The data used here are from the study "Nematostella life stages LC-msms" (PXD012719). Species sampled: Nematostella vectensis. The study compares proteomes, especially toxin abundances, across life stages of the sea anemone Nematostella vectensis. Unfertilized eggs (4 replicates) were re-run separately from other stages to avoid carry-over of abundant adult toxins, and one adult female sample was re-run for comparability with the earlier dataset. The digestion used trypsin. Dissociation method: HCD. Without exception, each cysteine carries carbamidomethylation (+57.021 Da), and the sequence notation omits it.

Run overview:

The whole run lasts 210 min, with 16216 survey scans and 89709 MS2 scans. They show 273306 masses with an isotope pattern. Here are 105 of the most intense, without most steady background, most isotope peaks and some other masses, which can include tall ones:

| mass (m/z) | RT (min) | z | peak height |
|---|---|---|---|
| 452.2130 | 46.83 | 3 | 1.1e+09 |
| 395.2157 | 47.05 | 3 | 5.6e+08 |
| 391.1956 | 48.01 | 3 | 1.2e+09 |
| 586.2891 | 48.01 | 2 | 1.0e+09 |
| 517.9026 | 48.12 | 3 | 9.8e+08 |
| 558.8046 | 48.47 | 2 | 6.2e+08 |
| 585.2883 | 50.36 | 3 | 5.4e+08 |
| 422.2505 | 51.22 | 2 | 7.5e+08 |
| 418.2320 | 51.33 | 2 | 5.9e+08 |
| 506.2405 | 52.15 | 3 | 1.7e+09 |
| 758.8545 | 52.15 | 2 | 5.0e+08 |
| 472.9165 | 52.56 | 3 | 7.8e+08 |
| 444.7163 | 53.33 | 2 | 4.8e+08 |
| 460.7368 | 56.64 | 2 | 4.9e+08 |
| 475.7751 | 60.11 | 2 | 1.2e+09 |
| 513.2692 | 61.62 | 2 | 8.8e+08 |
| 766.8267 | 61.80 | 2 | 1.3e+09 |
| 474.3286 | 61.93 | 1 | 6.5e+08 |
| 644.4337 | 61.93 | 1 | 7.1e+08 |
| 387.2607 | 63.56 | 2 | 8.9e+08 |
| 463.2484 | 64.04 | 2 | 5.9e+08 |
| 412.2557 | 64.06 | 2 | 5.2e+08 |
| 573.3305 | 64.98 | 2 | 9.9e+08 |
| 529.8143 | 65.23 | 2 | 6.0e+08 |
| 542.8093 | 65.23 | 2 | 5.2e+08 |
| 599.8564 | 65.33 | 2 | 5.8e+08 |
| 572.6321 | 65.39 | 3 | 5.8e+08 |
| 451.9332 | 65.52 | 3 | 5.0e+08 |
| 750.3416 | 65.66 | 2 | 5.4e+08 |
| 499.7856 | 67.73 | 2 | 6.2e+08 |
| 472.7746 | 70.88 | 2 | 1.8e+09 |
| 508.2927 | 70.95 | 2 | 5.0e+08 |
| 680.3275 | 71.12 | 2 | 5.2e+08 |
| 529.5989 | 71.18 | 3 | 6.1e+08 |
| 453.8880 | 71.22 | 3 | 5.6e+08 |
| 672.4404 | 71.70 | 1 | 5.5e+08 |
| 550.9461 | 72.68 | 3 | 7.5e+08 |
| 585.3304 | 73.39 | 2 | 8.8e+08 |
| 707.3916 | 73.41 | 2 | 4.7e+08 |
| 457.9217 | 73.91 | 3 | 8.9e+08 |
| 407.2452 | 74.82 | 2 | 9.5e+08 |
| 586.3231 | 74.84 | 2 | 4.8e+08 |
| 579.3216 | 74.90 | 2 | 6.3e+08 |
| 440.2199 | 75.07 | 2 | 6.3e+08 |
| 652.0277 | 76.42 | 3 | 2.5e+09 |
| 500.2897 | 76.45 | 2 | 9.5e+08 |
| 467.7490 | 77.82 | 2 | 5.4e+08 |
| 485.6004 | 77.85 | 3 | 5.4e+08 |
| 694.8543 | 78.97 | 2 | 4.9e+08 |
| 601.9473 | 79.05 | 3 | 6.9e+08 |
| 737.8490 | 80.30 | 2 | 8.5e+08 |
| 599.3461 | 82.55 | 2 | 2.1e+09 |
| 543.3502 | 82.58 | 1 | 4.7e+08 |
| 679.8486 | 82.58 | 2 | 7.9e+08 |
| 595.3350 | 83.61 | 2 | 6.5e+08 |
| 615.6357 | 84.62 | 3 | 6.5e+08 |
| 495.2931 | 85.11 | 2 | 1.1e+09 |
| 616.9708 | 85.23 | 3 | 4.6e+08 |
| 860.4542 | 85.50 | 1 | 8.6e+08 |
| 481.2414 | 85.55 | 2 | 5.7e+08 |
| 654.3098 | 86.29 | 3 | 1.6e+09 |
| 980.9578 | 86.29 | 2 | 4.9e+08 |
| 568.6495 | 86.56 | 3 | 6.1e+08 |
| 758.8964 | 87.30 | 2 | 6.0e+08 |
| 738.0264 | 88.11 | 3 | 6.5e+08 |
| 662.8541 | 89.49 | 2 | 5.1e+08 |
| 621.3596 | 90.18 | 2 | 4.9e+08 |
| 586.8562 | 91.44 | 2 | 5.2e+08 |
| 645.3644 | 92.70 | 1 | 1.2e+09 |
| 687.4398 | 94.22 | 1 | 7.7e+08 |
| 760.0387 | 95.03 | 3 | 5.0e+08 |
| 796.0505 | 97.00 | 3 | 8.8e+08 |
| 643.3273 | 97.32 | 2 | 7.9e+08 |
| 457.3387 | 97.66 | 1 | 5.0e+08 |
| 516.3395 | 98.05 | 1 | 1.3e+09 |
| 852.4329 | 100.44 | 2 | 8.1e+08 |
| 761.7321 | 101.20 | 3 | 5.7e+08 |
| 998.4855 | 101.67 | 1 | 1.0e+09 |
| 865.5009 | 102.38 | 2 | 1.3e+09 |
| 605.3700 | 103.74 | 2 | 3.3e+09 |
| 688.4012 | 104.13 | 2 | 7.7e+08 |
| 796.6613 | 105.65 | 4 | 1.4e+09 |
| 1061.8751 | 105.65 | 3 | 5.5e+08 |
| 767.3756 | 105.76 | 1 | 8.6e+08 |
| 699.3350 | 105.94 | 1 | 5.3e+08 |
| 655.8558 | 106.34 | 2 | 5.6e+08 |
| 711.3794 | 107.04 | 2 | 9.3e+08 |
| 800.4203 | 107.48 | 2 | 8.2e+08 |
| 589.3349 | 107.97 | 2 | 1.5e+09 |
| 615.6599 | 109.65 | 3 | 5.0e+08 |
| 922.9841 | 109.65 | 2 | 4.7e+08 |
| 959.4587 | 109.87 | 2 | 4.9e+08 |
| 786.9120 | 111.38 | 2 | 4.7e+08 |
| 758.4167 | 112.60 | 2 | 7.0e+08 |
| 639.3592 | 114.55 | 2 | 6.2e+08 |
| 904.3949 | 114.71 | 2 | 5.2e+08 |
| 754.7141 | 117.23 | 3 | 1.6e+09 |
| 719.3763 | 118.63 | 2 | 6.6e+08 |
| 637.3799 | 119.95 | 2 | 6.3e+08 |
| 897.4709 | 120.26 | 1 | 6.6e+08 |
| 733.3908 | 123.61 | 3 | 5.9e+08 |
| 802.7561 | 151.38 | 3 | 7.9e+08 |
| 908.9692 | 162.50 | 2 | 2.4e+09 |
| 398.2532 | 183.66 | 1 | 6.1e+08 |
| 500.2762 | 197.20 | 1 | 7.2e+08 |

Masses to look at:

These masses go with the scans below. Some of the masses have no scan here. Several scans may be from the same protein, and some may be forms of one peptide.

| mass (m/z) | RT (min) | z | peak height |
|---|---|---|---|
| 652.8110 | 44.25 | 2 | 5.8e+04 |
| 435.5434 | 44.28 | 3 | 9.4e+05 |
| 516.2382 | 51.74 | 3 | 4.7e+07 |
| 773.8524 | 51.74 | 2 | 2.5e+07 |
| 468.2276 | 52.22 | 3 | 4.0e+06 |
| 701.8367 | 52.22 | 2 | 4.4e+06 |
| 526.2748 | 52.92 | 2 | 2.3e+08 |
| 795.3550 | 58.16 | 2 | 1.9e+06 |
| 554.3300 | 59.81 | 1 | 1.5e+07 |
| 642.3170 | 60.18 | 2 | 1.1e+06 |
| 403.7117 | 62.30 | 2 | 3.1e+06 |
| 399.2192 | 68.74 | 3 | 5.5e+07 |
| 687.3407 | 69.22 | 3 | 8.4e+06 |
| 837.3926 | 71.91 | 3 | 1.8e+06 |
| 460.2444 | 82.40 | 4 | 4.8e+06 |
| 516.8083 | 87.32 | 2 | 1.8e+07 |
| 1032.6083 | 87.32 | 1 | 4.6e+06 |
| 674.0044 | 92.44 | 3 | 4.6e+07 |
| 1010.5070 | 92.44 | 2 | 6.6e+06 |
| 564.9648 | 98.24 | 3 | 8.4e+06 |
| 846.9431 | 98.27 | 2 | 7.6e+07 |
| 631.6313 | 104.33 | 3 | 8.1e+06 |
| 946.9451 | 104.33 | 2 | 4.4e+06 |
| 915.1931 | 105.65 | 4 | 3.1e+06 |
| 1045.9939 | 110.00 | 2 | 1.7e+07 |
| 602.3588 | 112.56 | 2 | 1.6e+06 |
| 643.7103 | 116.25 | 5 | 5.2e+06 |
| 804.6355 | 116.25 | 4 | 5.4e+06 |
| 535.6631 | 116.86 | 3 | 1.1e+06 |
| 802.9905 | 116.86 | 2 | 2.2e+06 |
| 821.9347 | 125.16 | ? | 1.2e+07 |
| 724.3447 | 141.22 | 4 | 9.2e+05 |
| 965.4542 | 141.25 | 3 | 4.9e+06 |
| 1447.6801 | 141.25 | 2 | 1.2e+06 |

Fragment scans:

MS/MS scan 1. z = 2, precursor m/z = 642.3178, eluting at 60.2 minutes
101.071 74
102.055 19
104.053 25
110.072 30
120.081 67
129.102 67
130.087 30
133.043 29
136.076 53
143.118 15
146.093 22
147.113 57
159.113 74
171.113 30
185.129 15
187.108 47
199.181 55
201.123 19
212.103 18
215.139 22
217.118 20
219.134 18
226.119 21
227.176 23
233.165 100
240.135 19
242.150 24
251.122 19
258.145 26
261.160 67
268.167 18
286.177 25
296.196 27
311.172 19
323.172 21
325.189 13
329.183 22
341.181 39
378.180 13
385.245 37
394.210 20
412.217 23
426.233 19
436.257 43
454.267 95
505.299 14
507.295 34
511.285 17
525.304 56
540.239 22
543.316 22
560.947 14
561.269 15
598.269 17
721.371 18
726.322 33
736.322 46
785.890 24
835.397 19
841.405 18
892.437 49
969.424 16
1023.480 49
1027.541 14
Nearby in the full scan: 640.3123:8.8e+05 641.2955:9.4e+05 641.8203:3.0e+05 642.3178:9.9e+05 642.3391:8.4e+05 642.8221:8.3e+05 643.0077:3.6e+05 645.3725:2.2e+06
Putative peptide: IFMGNTDGTTVK
Assignment confidence: 90%
Peaks accounted for: 104.053 -> imm(M), 120.081 -> imm(F), 129.102 -> y1-18, 130.087 -> y1-17, 147.113 -> y1, 233.165 -> a2, 261.160 -> b2, 505.299 -> y5, 721.371 -> y7, 892.437 -> y9, 1023.480 -> y10

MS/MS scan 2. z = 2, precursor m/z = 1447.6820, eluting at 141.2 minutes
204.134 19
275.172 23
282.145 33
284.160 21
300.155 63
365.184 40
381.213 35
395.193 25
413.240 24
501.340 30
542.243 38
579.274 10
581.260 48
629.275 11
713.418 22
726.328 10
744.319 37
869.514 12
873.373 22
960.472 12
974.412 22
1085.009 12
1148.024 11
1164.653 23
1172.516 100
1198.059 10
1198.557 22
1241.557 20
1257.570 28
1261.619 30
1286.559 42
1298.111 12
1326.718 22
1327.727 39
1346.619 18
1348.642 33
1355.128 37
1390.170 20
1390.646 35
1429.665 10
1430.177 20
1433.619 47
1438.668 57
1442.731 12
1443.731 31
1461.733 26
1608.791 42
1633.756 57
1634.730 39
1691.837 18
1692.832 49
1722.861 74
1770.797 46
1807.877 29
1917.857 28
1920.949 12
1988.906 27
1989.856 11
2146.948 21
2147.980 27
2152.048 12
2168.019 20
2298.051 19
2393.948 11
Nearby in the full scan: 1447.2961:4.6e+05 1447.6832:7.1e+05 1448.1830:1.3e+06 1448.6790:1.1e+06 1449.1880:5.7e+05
Putative peptide: DAILSTFGTAFHSIFNPTTEYSESMK
Assignment confidence: 99%
Peaks accounted for: 282.145 -> b3-18, 300.155 -> b3, 365.184 -> y3, 413.240 -> b4, 581.260 -> y5, 744.319 -> y6, 873.373 -> y7, 974.412 -> y8, 1172.516 -> y10, 1198.059 -> y21(2+), 1198.557 -> y21(2+) isotope, 1241.557 -> y22(2+), 1261.619 -> b12, 1286.559 -> y11, 1298.111 -> y23(2+), 1348.642 -> b13, 1390.170 -> y25(2+), 1433.619 -> y12, 1438.668 -> precursor-18(2+), 1443.731 -> b14-18, 1461.733 -> b14, 1608.791 -> b15, 1633.756 -> y14, 1722.861 -> b16, 1770.797 -> y15, 1917.857 -> y16, 1920.949 -> b18, 1988.906 -> y17, 2146.948 -> y19

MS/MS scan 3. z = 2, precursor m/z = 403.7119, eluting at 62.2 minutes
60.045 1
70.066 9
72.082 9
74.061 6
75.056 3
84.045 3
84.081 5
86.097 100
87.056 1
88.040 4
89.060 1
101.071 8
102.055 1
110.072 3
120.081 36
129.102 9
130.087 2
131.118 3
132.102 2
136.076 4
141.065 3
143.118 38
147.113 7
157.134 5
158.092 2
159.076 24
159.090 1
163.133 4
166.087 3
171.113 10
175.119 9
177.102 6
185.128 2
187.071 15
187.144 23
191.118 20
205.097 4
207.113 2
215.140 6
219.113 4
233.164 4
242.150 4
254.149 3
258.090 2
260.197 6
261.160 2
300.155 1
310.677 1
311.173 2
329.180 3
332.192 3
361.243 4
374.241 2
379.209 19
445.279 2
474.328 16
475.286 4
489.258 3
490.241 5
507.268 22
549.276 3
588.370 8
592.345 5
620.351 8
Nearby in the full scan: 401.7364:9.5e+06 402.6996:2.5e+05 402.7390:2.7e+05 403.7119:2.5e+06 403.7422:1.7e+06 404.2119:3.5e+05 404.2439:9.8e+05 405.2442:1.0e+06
Putative peptide: DALQGFR
Assignment confidence: 95%
Peaks accounted for: 84.045 -> imm(Q-17), 86.097 -> imm(L/I), 88.040 -> a1, 101.071 -> imm(Q), 120.081 -> imm(F), 157.134 -> int. AL-28, 158.092 -> y1-17, 159.076 -> a2, 175.119 -> y1, 177.102 -> int. GF-28, 185.128 -> int. AL, 187.071 -> b2, 205.097 -> int. GF, 242.150 -> int. LQ, 300.155 -> b3, 310.677 -> y5(2+), 379.209 -> y3, 489.258 -> y4-18, 490.241 -> y4-17, 507.268 -> y4, 620.351 -> y5

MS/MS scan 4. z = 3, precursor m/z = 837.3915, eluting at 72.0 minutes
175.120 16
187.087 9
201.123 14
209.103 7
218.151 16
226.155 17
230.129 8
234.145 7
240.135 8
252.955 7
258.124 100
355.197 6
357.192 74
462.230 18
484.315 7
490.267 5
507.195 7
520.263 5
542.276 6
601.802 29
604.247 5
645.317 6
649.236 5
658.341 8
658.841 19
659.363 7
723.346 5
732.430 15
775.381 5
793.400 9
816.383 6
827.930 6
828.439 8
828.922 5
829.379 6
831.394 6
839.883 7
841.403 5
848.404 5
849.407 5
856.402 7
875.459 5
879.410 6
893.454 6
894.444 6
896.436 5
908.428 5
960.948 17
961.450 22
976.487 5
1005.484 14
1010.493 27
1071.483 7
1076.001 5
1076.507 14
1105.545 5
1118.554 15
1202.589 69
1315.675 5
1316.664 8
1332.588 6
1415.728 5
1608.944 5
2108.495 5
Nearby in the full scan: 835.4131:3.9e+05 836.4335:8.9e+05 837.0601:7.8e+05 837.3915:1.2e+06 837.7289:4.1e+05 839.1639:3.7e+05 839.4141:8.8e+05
Putative peptide: AGETMVELEAKDEVASEREMER picked at isotope +1
Assignment confidence: 90%
Peaks accounted for: 175.120 -> y1, 209.103 -> y3-18(2+), 775.381 -> y13(2+), 831.394 -> b8, 839.883 -> y14(2+), 896.436 -> y15(2+), 960.948 -> y16(2+), 961.450 -> y16(2+) isotope, 1010.493 -> y17(2+), 1076.001 -> y18(2+), 1076.507 -> y18(2+) isotope, 1332.588 -> y11-18

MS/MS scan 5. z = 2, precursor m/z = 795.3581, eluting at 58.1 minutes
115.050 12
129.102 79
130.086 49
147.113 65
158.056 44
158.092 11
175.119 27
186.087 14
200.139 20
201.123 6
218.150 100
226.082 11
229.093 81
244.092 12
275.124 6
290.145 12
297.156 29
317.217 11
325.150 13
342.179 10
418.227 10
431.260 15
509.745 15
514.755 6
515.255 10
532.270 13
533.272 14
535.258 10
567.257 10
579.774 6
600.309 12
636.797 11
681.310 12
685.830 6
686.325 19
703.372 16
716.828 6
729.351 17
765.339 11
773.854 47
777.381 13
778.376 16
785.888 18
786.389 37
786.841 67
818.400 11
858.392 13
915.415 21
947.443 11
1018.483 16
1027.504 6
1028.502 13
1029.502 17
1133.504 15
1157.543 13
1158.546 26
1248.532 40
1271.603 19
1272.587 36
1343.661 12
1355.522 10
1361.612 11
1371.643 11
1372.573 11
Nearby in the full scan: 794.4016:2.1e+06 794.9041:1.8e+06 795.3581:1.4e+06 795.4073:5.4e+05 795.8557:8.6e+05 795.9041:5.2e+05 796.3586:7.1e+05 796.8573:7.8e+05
Putative peptide: (carb)-NAIDDAEDREAEAK
Assignment confidence: 90%
Peaks accounted for: 129.102 -> y1-18, 130.086 -> y1-17, 147.113 -> y1, 158.056 -> b1, 200.139 -> y2-18, 201.123 -> y2-17, 218.150 -> y2, 229.093 -> b2, 325.150 -> b3-17, 342.179 -> b3, 418.227 -> y4, 509.745 -> y9(2+), 567.257 -> y10(2+), 681.310 -> y12(2+), 703.372 -> y6, 716.828 -> y13(2+), 786.841 -> precursor-17(2+), 818.400 -> y7, 947.443 -> y8, 1018.483 -> y9, 1133.504 -> y10, 1248.532 -> y11, 1355.522 -> b12-17, 1361.612 -> y12, 1372.573 -> b12

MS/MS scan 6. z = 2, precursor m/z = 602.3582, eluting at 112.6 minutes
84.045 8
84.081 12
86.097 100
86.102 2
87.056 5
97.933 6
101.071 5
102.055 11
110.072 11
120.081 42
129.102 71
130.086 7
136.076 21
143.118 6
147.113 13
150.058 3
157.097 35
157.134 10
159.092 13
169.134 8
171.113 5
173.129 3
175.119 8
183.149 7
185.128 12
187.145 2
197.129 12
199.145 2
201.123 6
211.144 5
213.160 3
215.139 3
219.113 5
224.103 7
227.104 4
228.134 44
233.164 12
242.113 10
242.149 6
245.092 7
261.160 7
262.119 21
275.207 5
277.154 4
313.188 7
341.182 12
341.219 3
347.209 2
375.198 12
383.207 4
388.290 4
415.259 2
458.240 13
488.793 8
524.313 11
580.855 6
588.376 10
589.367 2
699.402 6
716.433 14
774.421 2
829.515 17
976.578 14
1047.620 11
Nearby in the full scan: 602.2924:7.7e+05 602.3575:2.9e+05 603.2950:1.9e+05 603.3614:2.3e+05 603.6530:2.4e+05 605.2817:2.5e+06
Putative peptide: (carb)-IAFLQAELKK
Assignment confidence: 85%
Could also be: something else - 15%
Peaks accounted for: 84.045 -> imm(E-18), 84.081 -> imm(K-17), 86.097 -> imm(L/I), 101.071 -> imm(Q), 102.055 -> imm(E), 120.081 -> imm(F), 129.102 -> a1, 130.086 -> y1-17, 147.113 -> y1, 157.097 -> b1, 219.113 -> int. AF, 228.134 -> b2, 233.164 -> int. FL-28, 242.149 -> int. LQ, 261.160 -> int. FL, 275.207 -> y2, 313.188 -> int. LQA, 347.209 -> a3, 375.198 -> b3, 388.290 -> y3, 415.259 -> y7(2+), 488.793 -> y8(2+), 524.313 -> y9(2+), 588.376 -> y5, 699.402 -> y6-17, 716.433 -> y6, 829.515 -> y7, 976.578 -> y8, 1047.620 -> y9

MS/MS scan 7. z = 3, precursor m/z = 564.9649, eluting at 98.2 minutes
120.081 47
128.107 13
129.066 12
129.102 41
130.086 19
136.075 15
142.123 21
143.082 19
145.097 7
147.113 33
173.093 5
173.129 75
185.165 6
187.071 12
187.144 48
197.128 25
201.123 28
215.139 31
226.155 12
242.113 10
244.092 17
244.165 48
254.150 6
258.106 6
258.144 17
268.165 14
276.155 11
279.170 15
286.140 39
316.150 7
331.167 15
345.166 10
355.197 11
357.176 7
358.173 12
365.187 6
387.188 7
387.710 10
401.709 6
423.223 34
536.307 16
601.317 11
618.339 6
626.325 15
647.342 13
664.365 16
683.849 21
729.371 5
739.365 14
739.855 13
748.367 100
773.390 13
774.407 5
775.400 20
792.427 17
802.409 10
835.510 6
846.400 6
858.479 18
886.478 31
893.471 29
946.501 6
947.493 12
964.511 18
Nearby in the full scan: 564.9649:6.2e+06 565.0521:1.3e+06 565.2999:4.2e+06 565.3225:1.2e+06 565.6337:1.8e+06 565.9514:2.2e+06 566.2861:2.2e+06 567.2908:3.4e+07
Putative peptide: ITASLDQATQQLFEK
Assignment confidence: 99%
Peaks accounted for: 120.081 -> imm(F), 129.102 -> y1-18, 130.086 -> y1-17, 147.113 -> y1, 187.144 -> a2, 197.128 -> b2-18, 215.139 -> b2, 258.144 -> y2-18, 268.165 -> b3-18, 276.155 -> y2, 316.150 -> int. SLD, 355.197 -> b4-18, 357.176 -> int. LDQ, 358.173 -> int. TQQ, 387.188 -> int. ASLD, 387.710 -> y6-18(2+), 423.223 -> y3, 536.307 -> y4, 601.317 -> b6, 647.342 -> y5-17, 664.365 -> y5, 729.371 -> b7, 774.407 -> y6-18, 775.400 -> y6-17, 792.427 -> y6, 893.471 -> y7, 946.501 -> y8-18, 964.511 -> y8

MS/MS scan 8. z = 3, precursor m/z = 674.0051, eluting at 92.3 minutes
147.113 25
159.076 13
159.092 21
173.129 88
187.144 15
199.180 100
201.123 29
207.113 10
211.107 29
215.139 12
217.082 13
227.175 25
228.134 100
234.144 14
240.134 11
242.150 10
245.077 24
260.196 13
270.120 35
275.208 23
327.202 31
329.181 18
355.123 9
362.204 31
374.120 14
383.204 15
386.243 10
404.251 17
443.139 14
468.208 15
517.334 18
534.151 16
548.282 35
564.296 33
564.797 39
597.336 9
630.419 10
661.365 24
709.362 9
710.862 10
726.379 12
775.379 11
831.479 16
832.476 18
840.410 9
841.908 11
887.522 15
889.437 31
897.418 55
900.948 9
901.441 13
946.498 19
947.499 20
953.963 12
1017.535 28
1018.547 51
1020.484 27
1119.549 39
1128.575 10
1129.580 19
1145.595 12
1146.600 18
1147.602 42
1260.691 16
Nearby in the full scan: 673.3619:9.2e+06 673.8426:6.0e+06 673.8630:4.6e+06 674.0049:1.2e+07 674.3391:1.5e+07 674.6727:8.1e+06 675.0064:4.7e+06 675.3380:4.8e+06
Putative peptide: IIDEECIEMEQIIEKK
Assignment confidence: 99%
Peaks accounted for: 147.113 -> y1, 199.180 -> a2, 227.175 -> b2, 275.208 -> y2, 374.120 -> int. DEE, 386.243 -> y3-18, 404.251 -> y3, 517.334 -> y4, 534.151 -> int. DEEC, 630.419 -> y5, 710.862 -> y11(2+), 775.379 -> y12(2+), 887.522 -> y7, 897.418 -> y14(2+), 953.963 -> y15(2+), 1147.602 -> y9, 1260.691 -> y10
Further peaks fit a co-eluting peptide: SIQADGLLWGASK (2+, m/z 673.36): 201.123 -> b2, 234.144 -> y2, 329.181 -> b3, 362.204 -> y4, 548.282 -> y5, 661.365 -> y6, 946.498 -> y9, 1017.535 -> y10, 1145.595 -> y11

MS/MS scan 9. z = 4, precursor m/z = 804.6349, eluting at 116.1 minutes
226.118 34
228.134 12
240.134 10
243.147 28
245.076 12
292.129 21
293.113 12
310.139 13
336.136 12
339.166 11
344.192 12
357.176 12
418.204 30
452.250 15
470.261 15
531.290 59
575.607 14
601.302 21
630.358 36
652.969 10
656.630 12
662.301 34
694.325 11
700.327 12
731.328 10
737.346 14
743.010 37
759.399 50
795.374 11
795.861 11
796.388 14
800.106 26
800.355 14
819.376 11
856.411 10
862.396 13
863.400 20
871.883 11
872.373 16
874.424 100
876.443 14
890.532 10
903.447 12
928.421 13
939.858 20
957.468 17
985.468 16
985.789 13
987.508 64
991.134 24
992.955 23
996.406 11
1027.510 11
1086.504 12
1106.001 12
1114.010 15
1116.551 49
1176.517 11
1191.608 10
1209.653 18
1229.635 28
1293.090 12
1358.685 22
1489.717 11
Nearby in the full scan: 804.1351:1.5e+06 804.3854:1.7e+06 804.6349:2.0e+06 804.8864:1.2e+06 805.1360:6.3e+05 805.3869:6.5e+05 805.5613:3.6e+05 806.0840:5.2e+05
Putative peptide: NKTEEEQATEKELGHMELEIDEVLNER picked at isotope +2
Assignment confidence: 98%
Peaks accounted for: 226.118 -> b2-17, 228.134 -> int. LN, 243.147 -> b2, 245.076 -> int. DE, 339.166 -> int. LNE-18, 344.192 -> b3, 357.176 -> int. LNE, 418.204 -> y3, 531.290 -> y4, 575.607 -> b15(3+), 630.358 -> y5, 662.301 -> b17(3+), 700.327 -> b12-18(2+), 731.328 -> b6, 743.010 -> b19(3+), 759.399 -> y6, 856.411 -> y7-18, 874.424 -> y7, 928.421 -> b16(2+), 987.508 -> y8, 991.134 -> y25(3+), 992.955 -> b17(2+), 1027.510 -> y17(2+), 1114.010 -> b19(2+), 1116.551 -> y9, 1229.635 -> y10, 1358.685 -> y11, 1489.717 -> y12

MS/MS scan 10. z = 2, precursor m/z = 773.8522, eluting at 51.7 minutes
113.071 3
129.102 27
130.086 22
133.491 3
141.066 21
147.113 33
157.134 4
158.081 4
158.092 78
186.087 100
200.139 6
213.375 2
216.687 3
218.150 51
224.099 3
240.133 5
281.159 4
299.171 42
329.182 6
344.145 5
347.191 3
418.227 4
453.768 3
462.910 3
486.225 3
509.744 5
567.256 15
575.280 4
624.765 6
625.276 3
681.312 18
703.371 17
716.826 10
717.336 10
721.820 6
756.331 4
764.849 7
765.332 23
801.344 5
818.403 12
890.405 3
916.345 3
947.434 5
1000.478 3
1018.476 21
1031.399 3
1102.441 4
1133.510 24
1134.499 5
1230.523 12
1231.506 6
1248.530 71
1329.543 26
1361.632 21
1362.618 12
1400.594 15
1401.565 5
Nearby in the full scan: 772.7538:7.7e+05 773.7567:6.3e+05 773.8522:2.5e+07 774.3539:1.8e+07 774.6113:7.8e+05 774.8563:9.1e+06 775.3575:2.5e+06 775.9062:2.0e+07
Relative to scan 5, this peptide measures about 43.01 Da lighter. Recurring here: scan 5's y9, y9(2+), y10, y10(2+), y11, y12, y12(2+) and y13(2+). Shifted by that mass: scan 5's b2 to 186.087, b3 to 299.171, b12 to 1329.543.
Putative peptide: NAIDDAEDREAEAK
Assignment confidence: 99%
Peaks accounted for: 129.102 -> y1-18, 130.086 -> y1-17, 147.113 -> y1, 158.092 -> a2, 186.087 -> b2, 200.139 -> y2-18, 218.150 -> y2, 281.159 -> b3-18, 299.171 -> b3, 329.182 -> y3-18, 344.145 -> int. IDD, 347.191 -> y3, 418.227 -> y4, 509.744 -> y9(2+), 567.256 -> y10(2+), 624.765 -> y11(2+), 681.312 -> y12(2+), 703.371 -> y6, 716.826 -> y13(2+), 764.849 -> precursor-18(2+), 765.332 -> precursor-17(2+), 818.403 -> y7, 947.434 -> y8, 1000.478 -> y9-18, 1018.476 -> y9, 1133.510 -> y10, 1230.523 -> y11-18, 1231.506 -> y11-17, 1248.530 -> y11, 1329.543 -> b12, 1361.632 -> y12, 1400.594 -> b13

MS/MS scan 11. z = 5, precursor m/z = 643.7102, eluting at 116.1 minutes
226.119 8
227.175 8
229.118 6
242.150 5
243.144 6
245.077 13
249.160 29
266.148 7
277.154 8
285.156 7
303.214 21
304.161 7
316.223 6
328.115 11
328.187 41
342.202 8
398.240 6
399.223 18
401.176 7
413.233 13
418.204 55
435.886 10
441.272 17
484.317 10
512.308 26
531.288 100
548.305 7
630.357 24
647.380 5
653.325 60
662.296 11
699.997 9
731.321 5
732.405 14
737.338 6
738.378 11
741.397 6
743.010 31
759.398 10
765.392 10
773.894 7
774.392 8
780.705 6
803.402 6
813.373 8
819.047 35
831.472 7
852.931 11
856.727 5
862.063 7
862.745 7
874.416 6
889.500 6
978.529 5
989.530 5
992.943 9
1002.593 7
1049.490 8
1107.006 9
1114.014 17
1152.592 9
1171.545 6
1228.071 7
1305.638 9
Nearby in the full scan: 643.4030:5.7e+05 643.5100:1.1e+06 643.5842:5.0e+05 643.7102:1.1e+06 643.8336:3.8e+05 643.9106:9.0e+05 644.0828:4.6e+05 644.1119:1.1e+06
Putative peptide: NKTEEEQATEKELGHMELEIDEVLNER picked at isotope +1
Assignment confidence: 90%
Peaks accounted for: 226.119 -> b2-17, 229.118 -> int. ID, 243.144 -> b2, 245.077 -> int. DE, 266.148 -> y4(2+), 304.161 -> y2, 342.202 -> int. EVL, 401.176 -> y3-17, 418.204 -> y3, 531.288 -> y4, 630.357 -> y5, 662.296 -> b17(3+), 699.997 -> b18(3+), 731.321 -> b6, 743.010 -> b19(3+), 759.398 -> y6, 780.705 -> b20(3+), 819.047 -> b21(3+), 862.063 -> b22(3+), 992.943 -> b17(2+), 1049.490 -> b18(2+), 1114.014 -> b19(2+), 1228.071 -> b21(2+)

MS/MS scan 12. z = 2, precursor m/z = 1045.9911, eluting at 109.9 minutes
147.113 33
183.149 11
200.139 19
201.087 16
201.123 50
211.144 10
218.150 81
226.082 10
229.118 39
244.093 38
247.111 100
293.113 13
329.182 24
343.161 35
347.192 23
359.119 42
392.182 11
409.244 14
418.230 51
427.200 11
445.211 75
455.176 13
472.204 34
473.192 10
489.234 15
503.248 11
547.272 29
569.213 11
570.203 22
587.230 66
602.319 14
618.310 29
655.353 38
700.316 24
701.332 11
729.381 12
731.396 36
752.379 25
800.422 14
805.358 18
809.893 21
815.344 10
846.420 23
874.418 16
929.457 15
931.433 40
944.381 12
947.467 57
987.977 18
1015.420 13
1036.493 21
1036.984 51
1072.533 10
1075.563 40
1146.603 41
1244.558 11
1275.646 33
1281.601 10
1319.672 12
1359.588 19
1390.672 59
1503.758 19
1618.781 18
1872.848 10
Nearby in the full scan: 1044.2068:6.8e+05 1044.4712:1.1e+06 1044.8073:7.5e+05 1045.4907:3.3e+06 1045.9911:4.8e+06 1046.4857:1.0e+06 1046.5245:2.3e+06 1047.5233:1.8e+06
Putative peptide: MNAVKNAIDDAEDREAEAK picked at isotope +1
Assignment confidence: 60%
Could also be: something else - 40%
Peaks accounted for: 147.113 -> y1, 200.139 -> y2-18, 201.123 -> y2-17, 218.150 -> y2, 329.182 -> y3-18, 347.192 -> y3, 418.230 -> y4, 547.272 -> y5, 1036.493 -> precursor-18(2+), 1036.984 -> precursor-17(2+), 1872.848 -> b17

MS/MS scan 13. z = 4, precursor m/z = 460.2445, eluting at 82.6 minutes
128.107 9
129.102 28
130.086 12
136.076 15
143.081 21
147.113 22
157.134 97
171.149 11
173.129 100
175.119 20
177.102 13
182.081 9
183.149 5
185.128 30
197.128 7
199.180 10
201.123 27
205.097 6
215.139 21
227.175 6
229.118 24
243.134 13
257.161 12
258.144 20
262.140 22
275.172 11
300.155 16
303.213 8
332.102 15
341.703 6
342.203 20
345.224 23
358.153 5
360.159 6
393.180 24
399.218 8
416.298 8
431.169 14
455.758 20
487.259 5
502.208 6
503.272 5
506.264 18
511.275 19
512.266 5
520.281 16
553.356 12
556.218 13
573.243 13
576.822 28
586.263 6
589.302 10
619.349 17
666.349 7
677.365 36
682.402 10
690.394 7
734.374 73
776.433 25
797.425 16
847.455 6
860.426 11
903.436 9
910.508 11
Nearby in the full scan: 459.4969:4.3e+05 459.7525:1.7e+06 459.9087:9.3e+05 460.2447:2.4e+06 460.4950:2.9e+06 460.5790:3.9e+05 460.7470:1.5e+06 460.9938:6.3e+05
Putative peptide: CGNVAAILELDEHLKR
Assignment confidence: 99%
Peaks accounted for: 175.119 -> y1, 303.213 -> y2, 332.102 -> b3, 341.703 -> y5(2+), 399.218 -> y6(2+), 416.298 -> y3, 431.169 -> b4, 455.758 -> y7(2+), 502.208 -> b5, 511.275 -> y8-18(2+), 520.281 -> y8(2+), 553.356 -> y4, 556.218 -> b6-17, 573.243 -> b6, 576.822 -> y9(2+), 682.402 -> y5, 797.425 -> y6, 910.508 -> y7

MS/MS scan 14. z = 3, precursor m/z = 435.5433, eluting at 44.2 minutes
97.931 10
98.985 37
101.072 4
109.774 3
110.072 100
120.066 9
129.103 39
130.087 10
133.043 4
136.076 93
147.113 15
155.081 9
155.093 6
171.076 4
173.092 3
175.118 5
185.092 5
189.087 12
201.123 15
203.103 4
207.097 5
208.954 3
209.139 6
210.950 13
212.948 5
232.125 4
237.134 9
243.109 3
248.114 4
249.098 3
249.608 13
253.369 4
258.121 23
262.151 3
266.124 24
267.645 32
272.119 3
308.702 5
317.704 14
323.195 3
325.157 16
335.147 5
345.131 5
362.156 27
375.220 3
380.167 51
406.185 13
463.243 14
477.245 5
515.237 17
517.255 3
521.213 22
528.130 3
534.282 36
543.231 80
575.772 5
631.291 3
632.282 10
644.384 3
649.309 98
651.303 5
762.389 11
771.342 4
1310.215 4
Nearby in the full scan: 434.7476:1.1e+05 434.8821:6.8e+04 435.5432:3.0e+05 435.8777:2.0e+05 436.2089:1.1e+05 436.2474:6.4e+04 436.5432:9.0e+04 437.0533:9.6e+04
Putative peptide: HQNYIDACRK
Assignment confidence: 99%
Peaks accounted for: 101.072 -> imm(Q), 110.072 -> imm(H), 129.103 -> y1-18, 130.087 -> y1-17, 133.043 -> imm(C(cam)), 136.076 -> imm(Y), 147.113 -> y1, 232.125 -> y3(2+), 243.109 -> int. QN, 248.114 -> b2-18, 249.098 -> b2-17, 266.124 -> b2, 267.645 -> y4(2+), 272.119 -> b4(2+), 325.157 -> y5(2+), 362.156 -> b3-18, 380.167 -> b3, 463.243 -> y3, 515.237 -> a4, 517.255 -> y4-17, 534.282 -> y4, 543.231 -> b4, 575.772 -> y9-17(2+), 632.282 -> y5-17, 649.309 -> y5, 762.389 -> y6, 771.342 -> b6

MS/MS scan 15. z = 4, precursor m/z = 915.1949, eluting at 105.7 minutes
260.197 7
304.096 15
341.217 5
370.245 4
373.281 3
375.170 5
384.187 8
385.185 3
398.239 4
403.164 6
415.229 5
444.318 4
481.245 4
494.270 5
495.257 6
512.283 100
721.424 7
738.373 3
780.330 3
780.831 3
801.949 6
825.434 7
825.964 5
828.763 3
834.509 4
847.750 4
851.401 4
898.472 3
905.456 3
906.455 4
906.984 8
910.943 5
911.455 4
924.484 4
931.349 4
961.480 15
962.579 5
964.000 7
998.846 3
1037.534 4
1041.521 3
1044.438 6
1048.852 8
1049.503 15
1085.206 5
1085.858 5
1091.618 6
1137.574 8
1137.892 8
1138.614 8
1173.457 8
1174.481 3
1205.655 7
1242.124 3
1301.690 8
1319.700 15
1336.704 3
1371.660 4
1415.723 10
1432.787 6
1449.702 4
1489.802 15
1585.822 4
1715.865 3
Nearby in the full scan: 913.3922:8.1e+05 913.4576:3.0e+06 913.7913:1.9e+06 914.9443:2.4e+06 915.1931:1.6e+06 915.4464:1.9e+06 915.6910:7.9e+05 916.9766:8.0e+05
Putative peptide: DMGVMEHMIEKEEGINYTIVRPAGLTNDPPNGK picked at isotope +2
Assignment confidence: 85%
Could also be: something else - 15%
Peaks accounted for: 304.096 -> b3, 375.170 -> a4, 403.164 -> b4, 415.229 -> y4, 495.257 -> y5-17, 512.283 -> y5, 780.330 -> b13(2+), 780.831 -> b13(2+) isotope, 898.472 -> y17-17(2+), 906.984 -> y17(2+), 931.349 -> b8, 964.000 -> y18(2+), 1041.521 -> y28(3+), 1044.438 -> b9, 1085.206 -> y29(3+), 1173.457 -> b10, 1336.704 -> y13, 1449.702 -> b26-17(2+)

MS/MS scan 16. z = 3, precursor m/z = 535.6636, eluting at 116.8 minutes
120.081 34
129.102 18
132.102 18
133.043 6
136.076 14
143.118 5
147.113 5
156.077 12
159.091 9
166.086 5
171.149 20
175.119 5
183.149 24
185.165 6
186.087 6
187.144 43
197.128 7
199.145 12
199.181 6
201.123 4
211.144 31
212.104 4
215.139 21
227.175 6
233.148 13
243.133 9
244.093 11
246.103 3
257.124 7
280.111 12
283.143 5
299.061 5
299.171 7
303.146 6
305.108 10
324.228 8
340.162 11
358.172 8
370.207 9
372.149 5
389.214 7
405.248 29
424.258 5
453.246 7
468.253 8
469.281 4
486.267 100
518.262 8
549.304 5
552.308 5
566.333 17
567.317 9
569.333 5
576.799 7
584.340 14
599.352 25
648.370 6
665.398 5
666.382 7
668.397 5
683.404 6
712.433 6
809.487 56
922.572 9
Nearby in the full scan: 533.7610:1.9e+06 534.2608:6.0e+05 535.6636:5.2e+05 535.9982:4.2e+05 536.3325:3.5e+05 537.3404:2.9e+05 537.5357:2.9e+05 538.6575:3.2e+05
Putative peptide: TILANAVLPLLPGGQK
Assignment confidence: 99%
Peaks accounted for: 129.102 -> y1-18, 147.113 -> y1, 183.149 -> int. LP-28, 186.087 -> int. AN, 187.144 -> a2, 197.128 -> b2-18, 199.181 -> int. IL-28, 211.144 -> int. LP, 212.104 -> int. PGG, 215.139 -> b2, 227.175 -> int. IL, 257.124 -> int. ANA, 299.171 -> int. LAN, 324.228 -> int. LPL, 340.162 -> int. PGGQ, 370.207 -> int. LANA, 389.214 -> y4, 405.248 -> y8(2+), 486.267 -> y5, 566.333 -> b6-18, 567.317 -> b6-17, 584.340 -> b6, 599.352 -> y6, 665.398 -> b7-18, 666.382 -> b7-17, 683.404 -> b7, 712.433 -> y7, 809.487 -> y8, 922.572 -> y9

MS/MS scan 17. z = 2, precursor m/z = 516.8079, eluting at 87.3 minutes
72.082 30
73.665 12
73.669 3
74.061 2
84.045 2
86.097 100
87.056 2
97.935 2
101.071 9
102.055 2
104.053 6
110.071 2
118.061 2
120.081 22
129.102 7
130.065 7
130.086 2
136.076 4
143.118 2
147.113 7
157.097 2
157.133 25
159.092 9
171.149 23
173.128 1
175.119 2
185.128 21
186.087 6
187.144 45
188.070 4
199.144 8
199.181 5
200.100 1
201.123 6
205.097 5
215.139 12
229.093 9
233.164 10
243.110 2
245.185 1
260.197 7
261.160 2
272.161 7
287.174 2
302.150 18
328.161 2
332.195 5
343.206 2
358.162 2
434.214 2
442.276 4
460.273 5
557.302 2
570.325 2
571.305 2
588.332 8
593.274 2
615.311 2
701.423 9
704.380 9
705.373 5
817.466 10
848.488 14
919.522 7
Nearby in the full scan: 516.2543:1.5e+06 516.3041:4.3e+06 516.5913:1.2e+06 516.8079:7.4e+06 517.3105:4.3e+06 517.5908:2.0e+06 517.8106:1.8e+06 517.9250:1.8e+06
Putative peptide: IAFLQAELK
Assignment confidence: 99%
Peaks accounted for: 84.045 -> imm(E-18), 86.097 -> imm(L/I), 101.071 -> imm(Q), 102.055 -> imm(E), 120.081 -> imm(F), 129.102 -> y1-18, 130.086 -> y1-17, 147.113 -> y1, 157.133 -> a2, 185.128 -> b2, 233.164 -> int. FL-28, 260.197 -> y2, 261.160 -> int. FL, 332.195 -> b3, 460.273 -> y4, 570.325 -> y5-18, 571.305 -> y5-17, 588.332 -> y5, 701.423 -> y6, 848.488 -> y7, 919.522 -> y8

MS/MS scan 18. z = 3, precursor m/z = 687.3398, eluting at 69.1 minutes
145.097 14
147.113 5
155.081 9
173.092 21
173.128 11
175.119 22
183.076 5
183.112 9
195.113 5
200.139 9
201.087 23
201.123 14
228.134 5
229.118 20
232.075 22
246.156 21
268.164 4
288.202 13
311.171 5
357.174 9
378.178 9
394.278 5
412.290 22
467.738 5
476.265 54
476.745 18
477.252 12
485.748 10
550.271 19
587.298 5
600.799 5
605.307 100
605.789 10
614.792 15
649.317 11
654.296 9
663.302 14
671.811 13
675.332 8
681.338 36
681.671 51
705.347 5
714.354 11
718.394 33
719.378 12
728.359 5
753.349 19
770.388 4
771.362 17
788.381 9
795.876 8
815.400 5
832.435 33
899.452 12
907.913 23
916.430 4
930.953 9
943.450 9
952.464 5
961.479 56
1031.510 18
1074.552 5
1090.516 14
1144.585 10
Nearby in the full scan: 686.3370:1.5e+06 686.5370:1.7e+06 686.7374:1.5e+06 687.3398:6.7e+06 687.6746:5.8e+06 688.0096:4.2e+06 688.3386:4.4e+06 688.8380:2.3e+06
Putative peptide: EALERGDKAEENIEGMIR
Assignment confidence: 99%
Peaks accounted for: 173.092 -> a2, 175.119 -> y1, 183.076 -> b2-18, 200.139 -> int. KA, 201.087 -> b2, 228.134 -> int. NI, 288.202 -> y2, 357.174 -> int. ENI, 476.265 -> y4, 476.745 -> b9-18(2+), 485.748 -> b9(2+), 550.271 -> b10(2+), 587.298 -> y5-18, 605.307 -> y5, 605.789 -> b11-18(2+), 614.792 -> b11(2+), 663.302 -> b12-17(2+), 671.811 -> b12(2+), 681.338 -> precursor-18(3+), 681.671 -> precursor-17(3+), 718.394 -> y6, 728.359 -> b13(2+), 753.349 -> b7-18, 771.362 -> b7, 815.400 -> y7-17, 832.435 -> y7, 899.452 -> b8, 943.450 -> b17(2+), 961.479 -> y8, 1090.516 -> y9

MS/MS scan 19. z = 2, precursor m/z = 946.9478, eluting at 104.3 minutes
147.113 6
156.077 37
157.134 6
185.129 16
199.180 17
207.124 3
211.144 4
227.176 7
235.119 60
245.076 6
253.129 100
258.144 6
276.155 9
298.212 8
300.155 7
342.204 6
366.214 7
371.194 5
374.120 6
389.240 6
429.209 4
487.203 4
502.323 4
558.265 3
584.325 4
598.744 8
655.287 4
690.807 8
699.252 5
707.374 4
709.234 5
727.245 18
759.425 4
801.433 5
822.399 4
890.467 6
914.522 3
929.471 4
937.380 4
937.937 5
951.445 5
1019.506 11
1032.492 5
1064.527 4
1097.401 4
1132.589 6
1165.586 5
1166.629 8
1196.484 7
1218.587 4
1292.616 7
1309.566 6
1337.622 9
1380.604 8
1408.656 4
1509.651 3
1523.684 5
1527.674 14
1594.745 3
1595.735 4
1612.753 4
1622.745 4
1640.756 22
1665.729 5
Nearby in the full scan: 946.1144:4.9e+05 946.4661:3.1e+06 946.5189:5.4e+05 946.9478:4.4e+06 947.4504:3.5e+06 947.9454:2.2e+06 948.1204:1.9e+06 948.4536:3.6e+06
Putative peptide: IIDEECIEMEQIIEK picked at isotope +1
Assignment confidence: 90%
Peaks accounted for: 147.113 -> y1, 199.180 -> a2, 227.176 -> b2, 258.144 -> y2-18, 276.155 -> y2, 342.204 -> b3, 389.240 -> y3, 502.323 -> y4, 759.425 -> y6, 890.467 -> y7, 937.937 -> precursor-17(2+), 1019.506 -> y8, 1132.589 -> y9, 1292.616 -> y10, 1665.729 -> y13

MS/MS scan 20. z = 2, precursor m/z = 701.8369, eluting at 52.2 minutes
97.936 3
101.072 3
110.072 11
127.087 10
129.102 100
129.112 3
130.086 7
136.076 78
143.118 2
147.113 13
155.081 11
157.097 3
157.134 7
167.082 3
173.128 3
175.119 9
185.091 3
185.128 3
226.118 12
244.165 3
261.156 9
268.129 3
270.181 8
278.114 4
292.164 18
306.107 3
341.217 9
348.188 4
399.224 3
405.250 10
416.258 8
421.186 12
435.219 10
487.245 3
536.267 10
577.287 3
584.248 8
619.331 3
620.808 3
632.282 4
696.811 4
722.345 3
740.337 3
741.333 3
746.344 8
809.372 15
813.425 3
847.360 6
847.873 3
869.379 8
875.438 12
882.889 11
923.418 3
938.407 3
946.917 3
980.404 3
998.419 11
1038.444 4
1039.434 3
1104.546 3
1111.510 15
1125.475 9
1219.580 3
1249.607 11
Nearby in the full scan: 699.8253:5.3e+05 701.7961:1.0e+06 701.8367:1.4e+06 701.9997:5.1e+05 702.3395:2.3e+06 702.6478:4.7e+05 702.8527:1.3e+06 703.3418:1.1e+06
Putative peptide: YKIEEGVYCNK
Assignment confidence: 99%
Peaks accounted for: 129.102 -> y1-18, 130.086 -> y1-17, 136.076 -> imm(Y), 147.113 -> y1, 261.156 -> y2, 292.164 -> b2, 405.250 -> b3, 421.186 -> y3, 584.248 -> y4, 740.337 -> y6, 869.379 -> y7, 980.404 -> y8-18, 998.419 -> y8, 1111.510 -> y9

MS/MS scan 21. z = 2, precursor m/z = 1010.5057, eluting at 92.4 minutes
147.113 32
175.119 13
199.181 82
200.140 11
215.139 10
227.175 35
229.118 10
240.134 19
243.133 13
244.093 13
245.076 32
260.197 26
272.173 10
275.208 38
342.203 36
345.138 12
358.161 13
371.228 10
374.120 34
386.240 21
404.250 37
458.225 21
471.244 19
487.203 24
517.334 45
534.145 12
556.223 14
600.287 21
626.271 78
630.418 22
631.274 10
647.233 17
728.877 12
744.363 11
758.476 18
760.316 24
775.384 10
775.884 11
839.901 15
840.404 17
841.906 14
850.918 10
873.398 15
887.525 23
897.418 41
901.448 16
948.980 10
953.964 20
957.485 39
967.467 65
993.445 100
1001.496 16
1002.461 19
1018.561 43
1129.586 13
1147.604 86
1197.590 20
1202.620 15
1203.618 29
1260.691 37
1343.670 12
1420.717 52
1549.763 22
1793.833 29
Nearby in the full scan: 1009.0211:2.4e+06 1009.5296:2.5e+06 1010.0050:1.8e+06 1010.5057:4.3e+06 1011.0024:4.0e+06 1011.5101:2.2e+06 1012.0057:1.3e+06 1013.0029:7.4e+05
Same neutral mass as scan 8, in a different charge state and at about the same time. Shared peaks include that scan's y4, y5, y7, y9, y10, y12(2+), y14(2+) and y15(2+).
Putative peptide: IIDEECIEMEQIIEKK
Assignment confidence: 99%
Peaks accounted for: 147.113 -> y1, 199.181 -> a2, 215.139 -> int. IE-28, 227.175 -> b2, 229.118 -> int. ID, 243.133 -> int. IE, 245.076 -> int. DE, 275.208 -> y2, 342.203 -> b3, 358.161 -> int. IDE, 371.228 -> int. IEK, 374.120 -> int. DEE, 386.240 -> y3-18, 404.250 -> y3, 471.244 -> b4, 487.203 -> int. IDEE, 517.334 -> y4, 600.287 -> b5, 630.418 -> y5, 758.476 -> y6, 760.316 -> b6, 775.384 -> y12(2+), 775.884 -> y12(2+) isotope, 839.901 -> y13(2+), 840.404 -> y13(2+) isotope, 873.398 -> b7, 887.525 -> y7, 897.418 -> y14(2+), 953.964 -> y15(2+), 1001.496 -> precursor-18(2+), 1018.561 -> y8, 1129.586 -> y9-18, 1147.604 -> y9, 1260.691 -> y10, 1420.717 -> y11, 1549.763 -> y12, 1793.833 -> y14

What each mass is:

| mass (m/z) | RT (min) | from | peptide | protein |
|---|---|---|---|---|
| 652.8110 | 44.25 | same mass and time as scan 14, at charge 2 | HQNYIDACRK | Uncharacterized protein (A7RM94) |
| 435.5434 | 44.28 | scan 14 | HQNYIDACRK | Uncharacterized protein (A7RM94) |
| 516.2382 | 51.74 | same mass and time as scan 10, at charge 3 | NAIDDAEDREAEAK | Uncharacterized protein (A7RM94) |
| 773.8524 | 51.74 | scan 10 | NAIDDAEDREAEAK | Uncharacterized protein (A7RM94) |
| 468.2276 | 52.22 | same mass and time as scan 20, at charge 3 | YKIEEGVYCNK | NAD(P)-binding domain-containing protein (A7SUR8) |
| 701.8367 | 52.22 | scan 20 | YKIEEGVYCNK | NAD(P)-binding domain-containing protein (A7SUR8) |
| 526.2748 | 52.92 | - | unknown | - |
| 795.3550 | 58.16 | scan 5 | (carb)-NAIDDAEDREAEAK | Uncharacterized protein (A7RM94) |
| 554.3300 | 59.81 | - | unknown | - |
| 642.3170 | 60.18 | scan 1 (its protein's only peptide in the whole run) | IFMGNTDGTTVK | F5/8 type C domain-containing protein (A7ST25) (rests on one peptide) |
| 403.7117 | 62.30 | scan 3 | DALQGFR | RRM domain-containing protein (A7RKX3) |
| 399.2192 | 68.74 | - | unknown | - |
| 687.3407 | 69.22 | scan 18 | EALERGDKAEENIEGMIR | Uncharacterized protein (A7RM94) |
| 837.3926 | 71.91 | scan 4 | AGETMVELEAKDEVASEREMER picked at isotope +1 | Uncharacterized protein (A7RM94) |
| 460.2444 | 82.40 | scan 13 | CGNVAAILELDEHLKR | Serine/threonine-protein phosphatase (A7RFC7) |
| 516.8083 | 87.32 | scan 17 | IAFLQAELK | Uncharacterized protein (A7RM94) |
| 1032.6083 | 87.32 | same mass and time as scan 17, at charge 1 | IAFLQAELK | Uncharacterized protein (A7RM94) |
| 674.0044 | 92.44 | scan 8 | IIDEECIEMEQIIEKK | Uncharacterized protein (A7RM94) |
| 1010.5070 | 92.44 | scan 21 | IIDEECIEMEQIIEKK | Uncharacterized protein (A7RM94) |
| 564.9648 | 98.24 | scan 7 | ITASLDQATQQLFEK | Uncharacterized protein (A7RM94) |
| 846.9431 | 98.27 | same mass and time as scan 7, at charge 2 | ITASLDQATQQLFEK | Uncharacterized protein (A7RM94) |
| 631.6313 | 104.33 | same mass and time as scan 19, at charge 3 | IIDEECIEMEQIIEK picked at isotope +1 | Uncharacterized protein (A7RM94) |
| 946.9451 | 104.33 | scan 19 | IIDEECIEMEQIIEK picked at isotope +1 | Uncharacterized protein (A7RM94) |
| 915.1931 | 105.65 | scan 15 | DMGVMEHMIEKEEGINYTIVRPAGLTNDPPNGK picked at isotope +2 | NAD(P)-binding domain-containing protein (A7SUR8) |
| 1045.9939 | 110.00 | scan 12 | MNAVKNAIDDAEDREAEAK picked at isotope +1 (uncertain) | Uncharacterized protein (A7RM94), if the peptide is right |
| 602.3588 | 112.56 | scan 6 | (carb)-IAFLQAELKK | Uncharacterized protein (A7RM94) |
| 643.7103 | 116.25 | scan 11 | NKTEEEQATEKELGHMELEIDEVLNER picked at isotope +1 | Uncharacterized protein (A7RM94) |
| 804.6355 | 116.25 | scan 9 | NKTEEEQATEKELGHMELEIDEVLNER picked at isotope +2 | Uncharacterized protein (A7RM94) |
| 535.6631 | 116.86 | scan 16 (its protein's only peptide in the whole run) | TILANAVLPLLPGGQK | Cytochrome P450 (A7RSL1) (rests on one peptide) |
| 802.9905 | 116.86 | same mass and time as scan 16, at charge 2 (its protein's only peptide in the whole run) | TILANAVLPLLPGGQK | Cytochrome P450 (A7RSL1) (rests on one peptide) |
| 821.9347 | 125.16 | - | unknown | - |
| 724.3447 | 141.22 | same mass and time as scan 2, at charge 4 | DAILSTFGTAFHSIFNPTTEYSESMK | NAD(P)-binding domain-containing protein (A7SUR8) |
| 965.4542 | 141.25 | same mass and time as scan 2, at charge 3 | DAILSTFGTAFHSIFNPTTEYSESMK | NAD(P)-binding domain-containing protein (A7SUR8) |
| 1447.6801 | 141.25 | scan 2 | DAILSTFGTAFHSIFNPTTEYSESMK | NAD(P)-binding domain-containing protein (A7SUR8) |

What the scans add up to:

- Scans 2, 15 and 20: 3 peptides of NAD(P)-binding domain-containing protein (NEMVEDRAFT_v1g217783, A7SUR8). These scans cover residues 72-97 and 144-187 of its 226 residues.
- Scans 4, 5, 6, 7, 8, 9, 10, 11, 14, 17, 18, 19 and 21: 10 peptides of Uncharacterized protein (NEMVEDRAFT_v1g63023, A7RM94). These scans cover residues 9-22, 27-44, 56-70, 72-98, 113-122, 154-175, 179-188 and 206-221 of its 228 residues. Scan 12 may belong here too.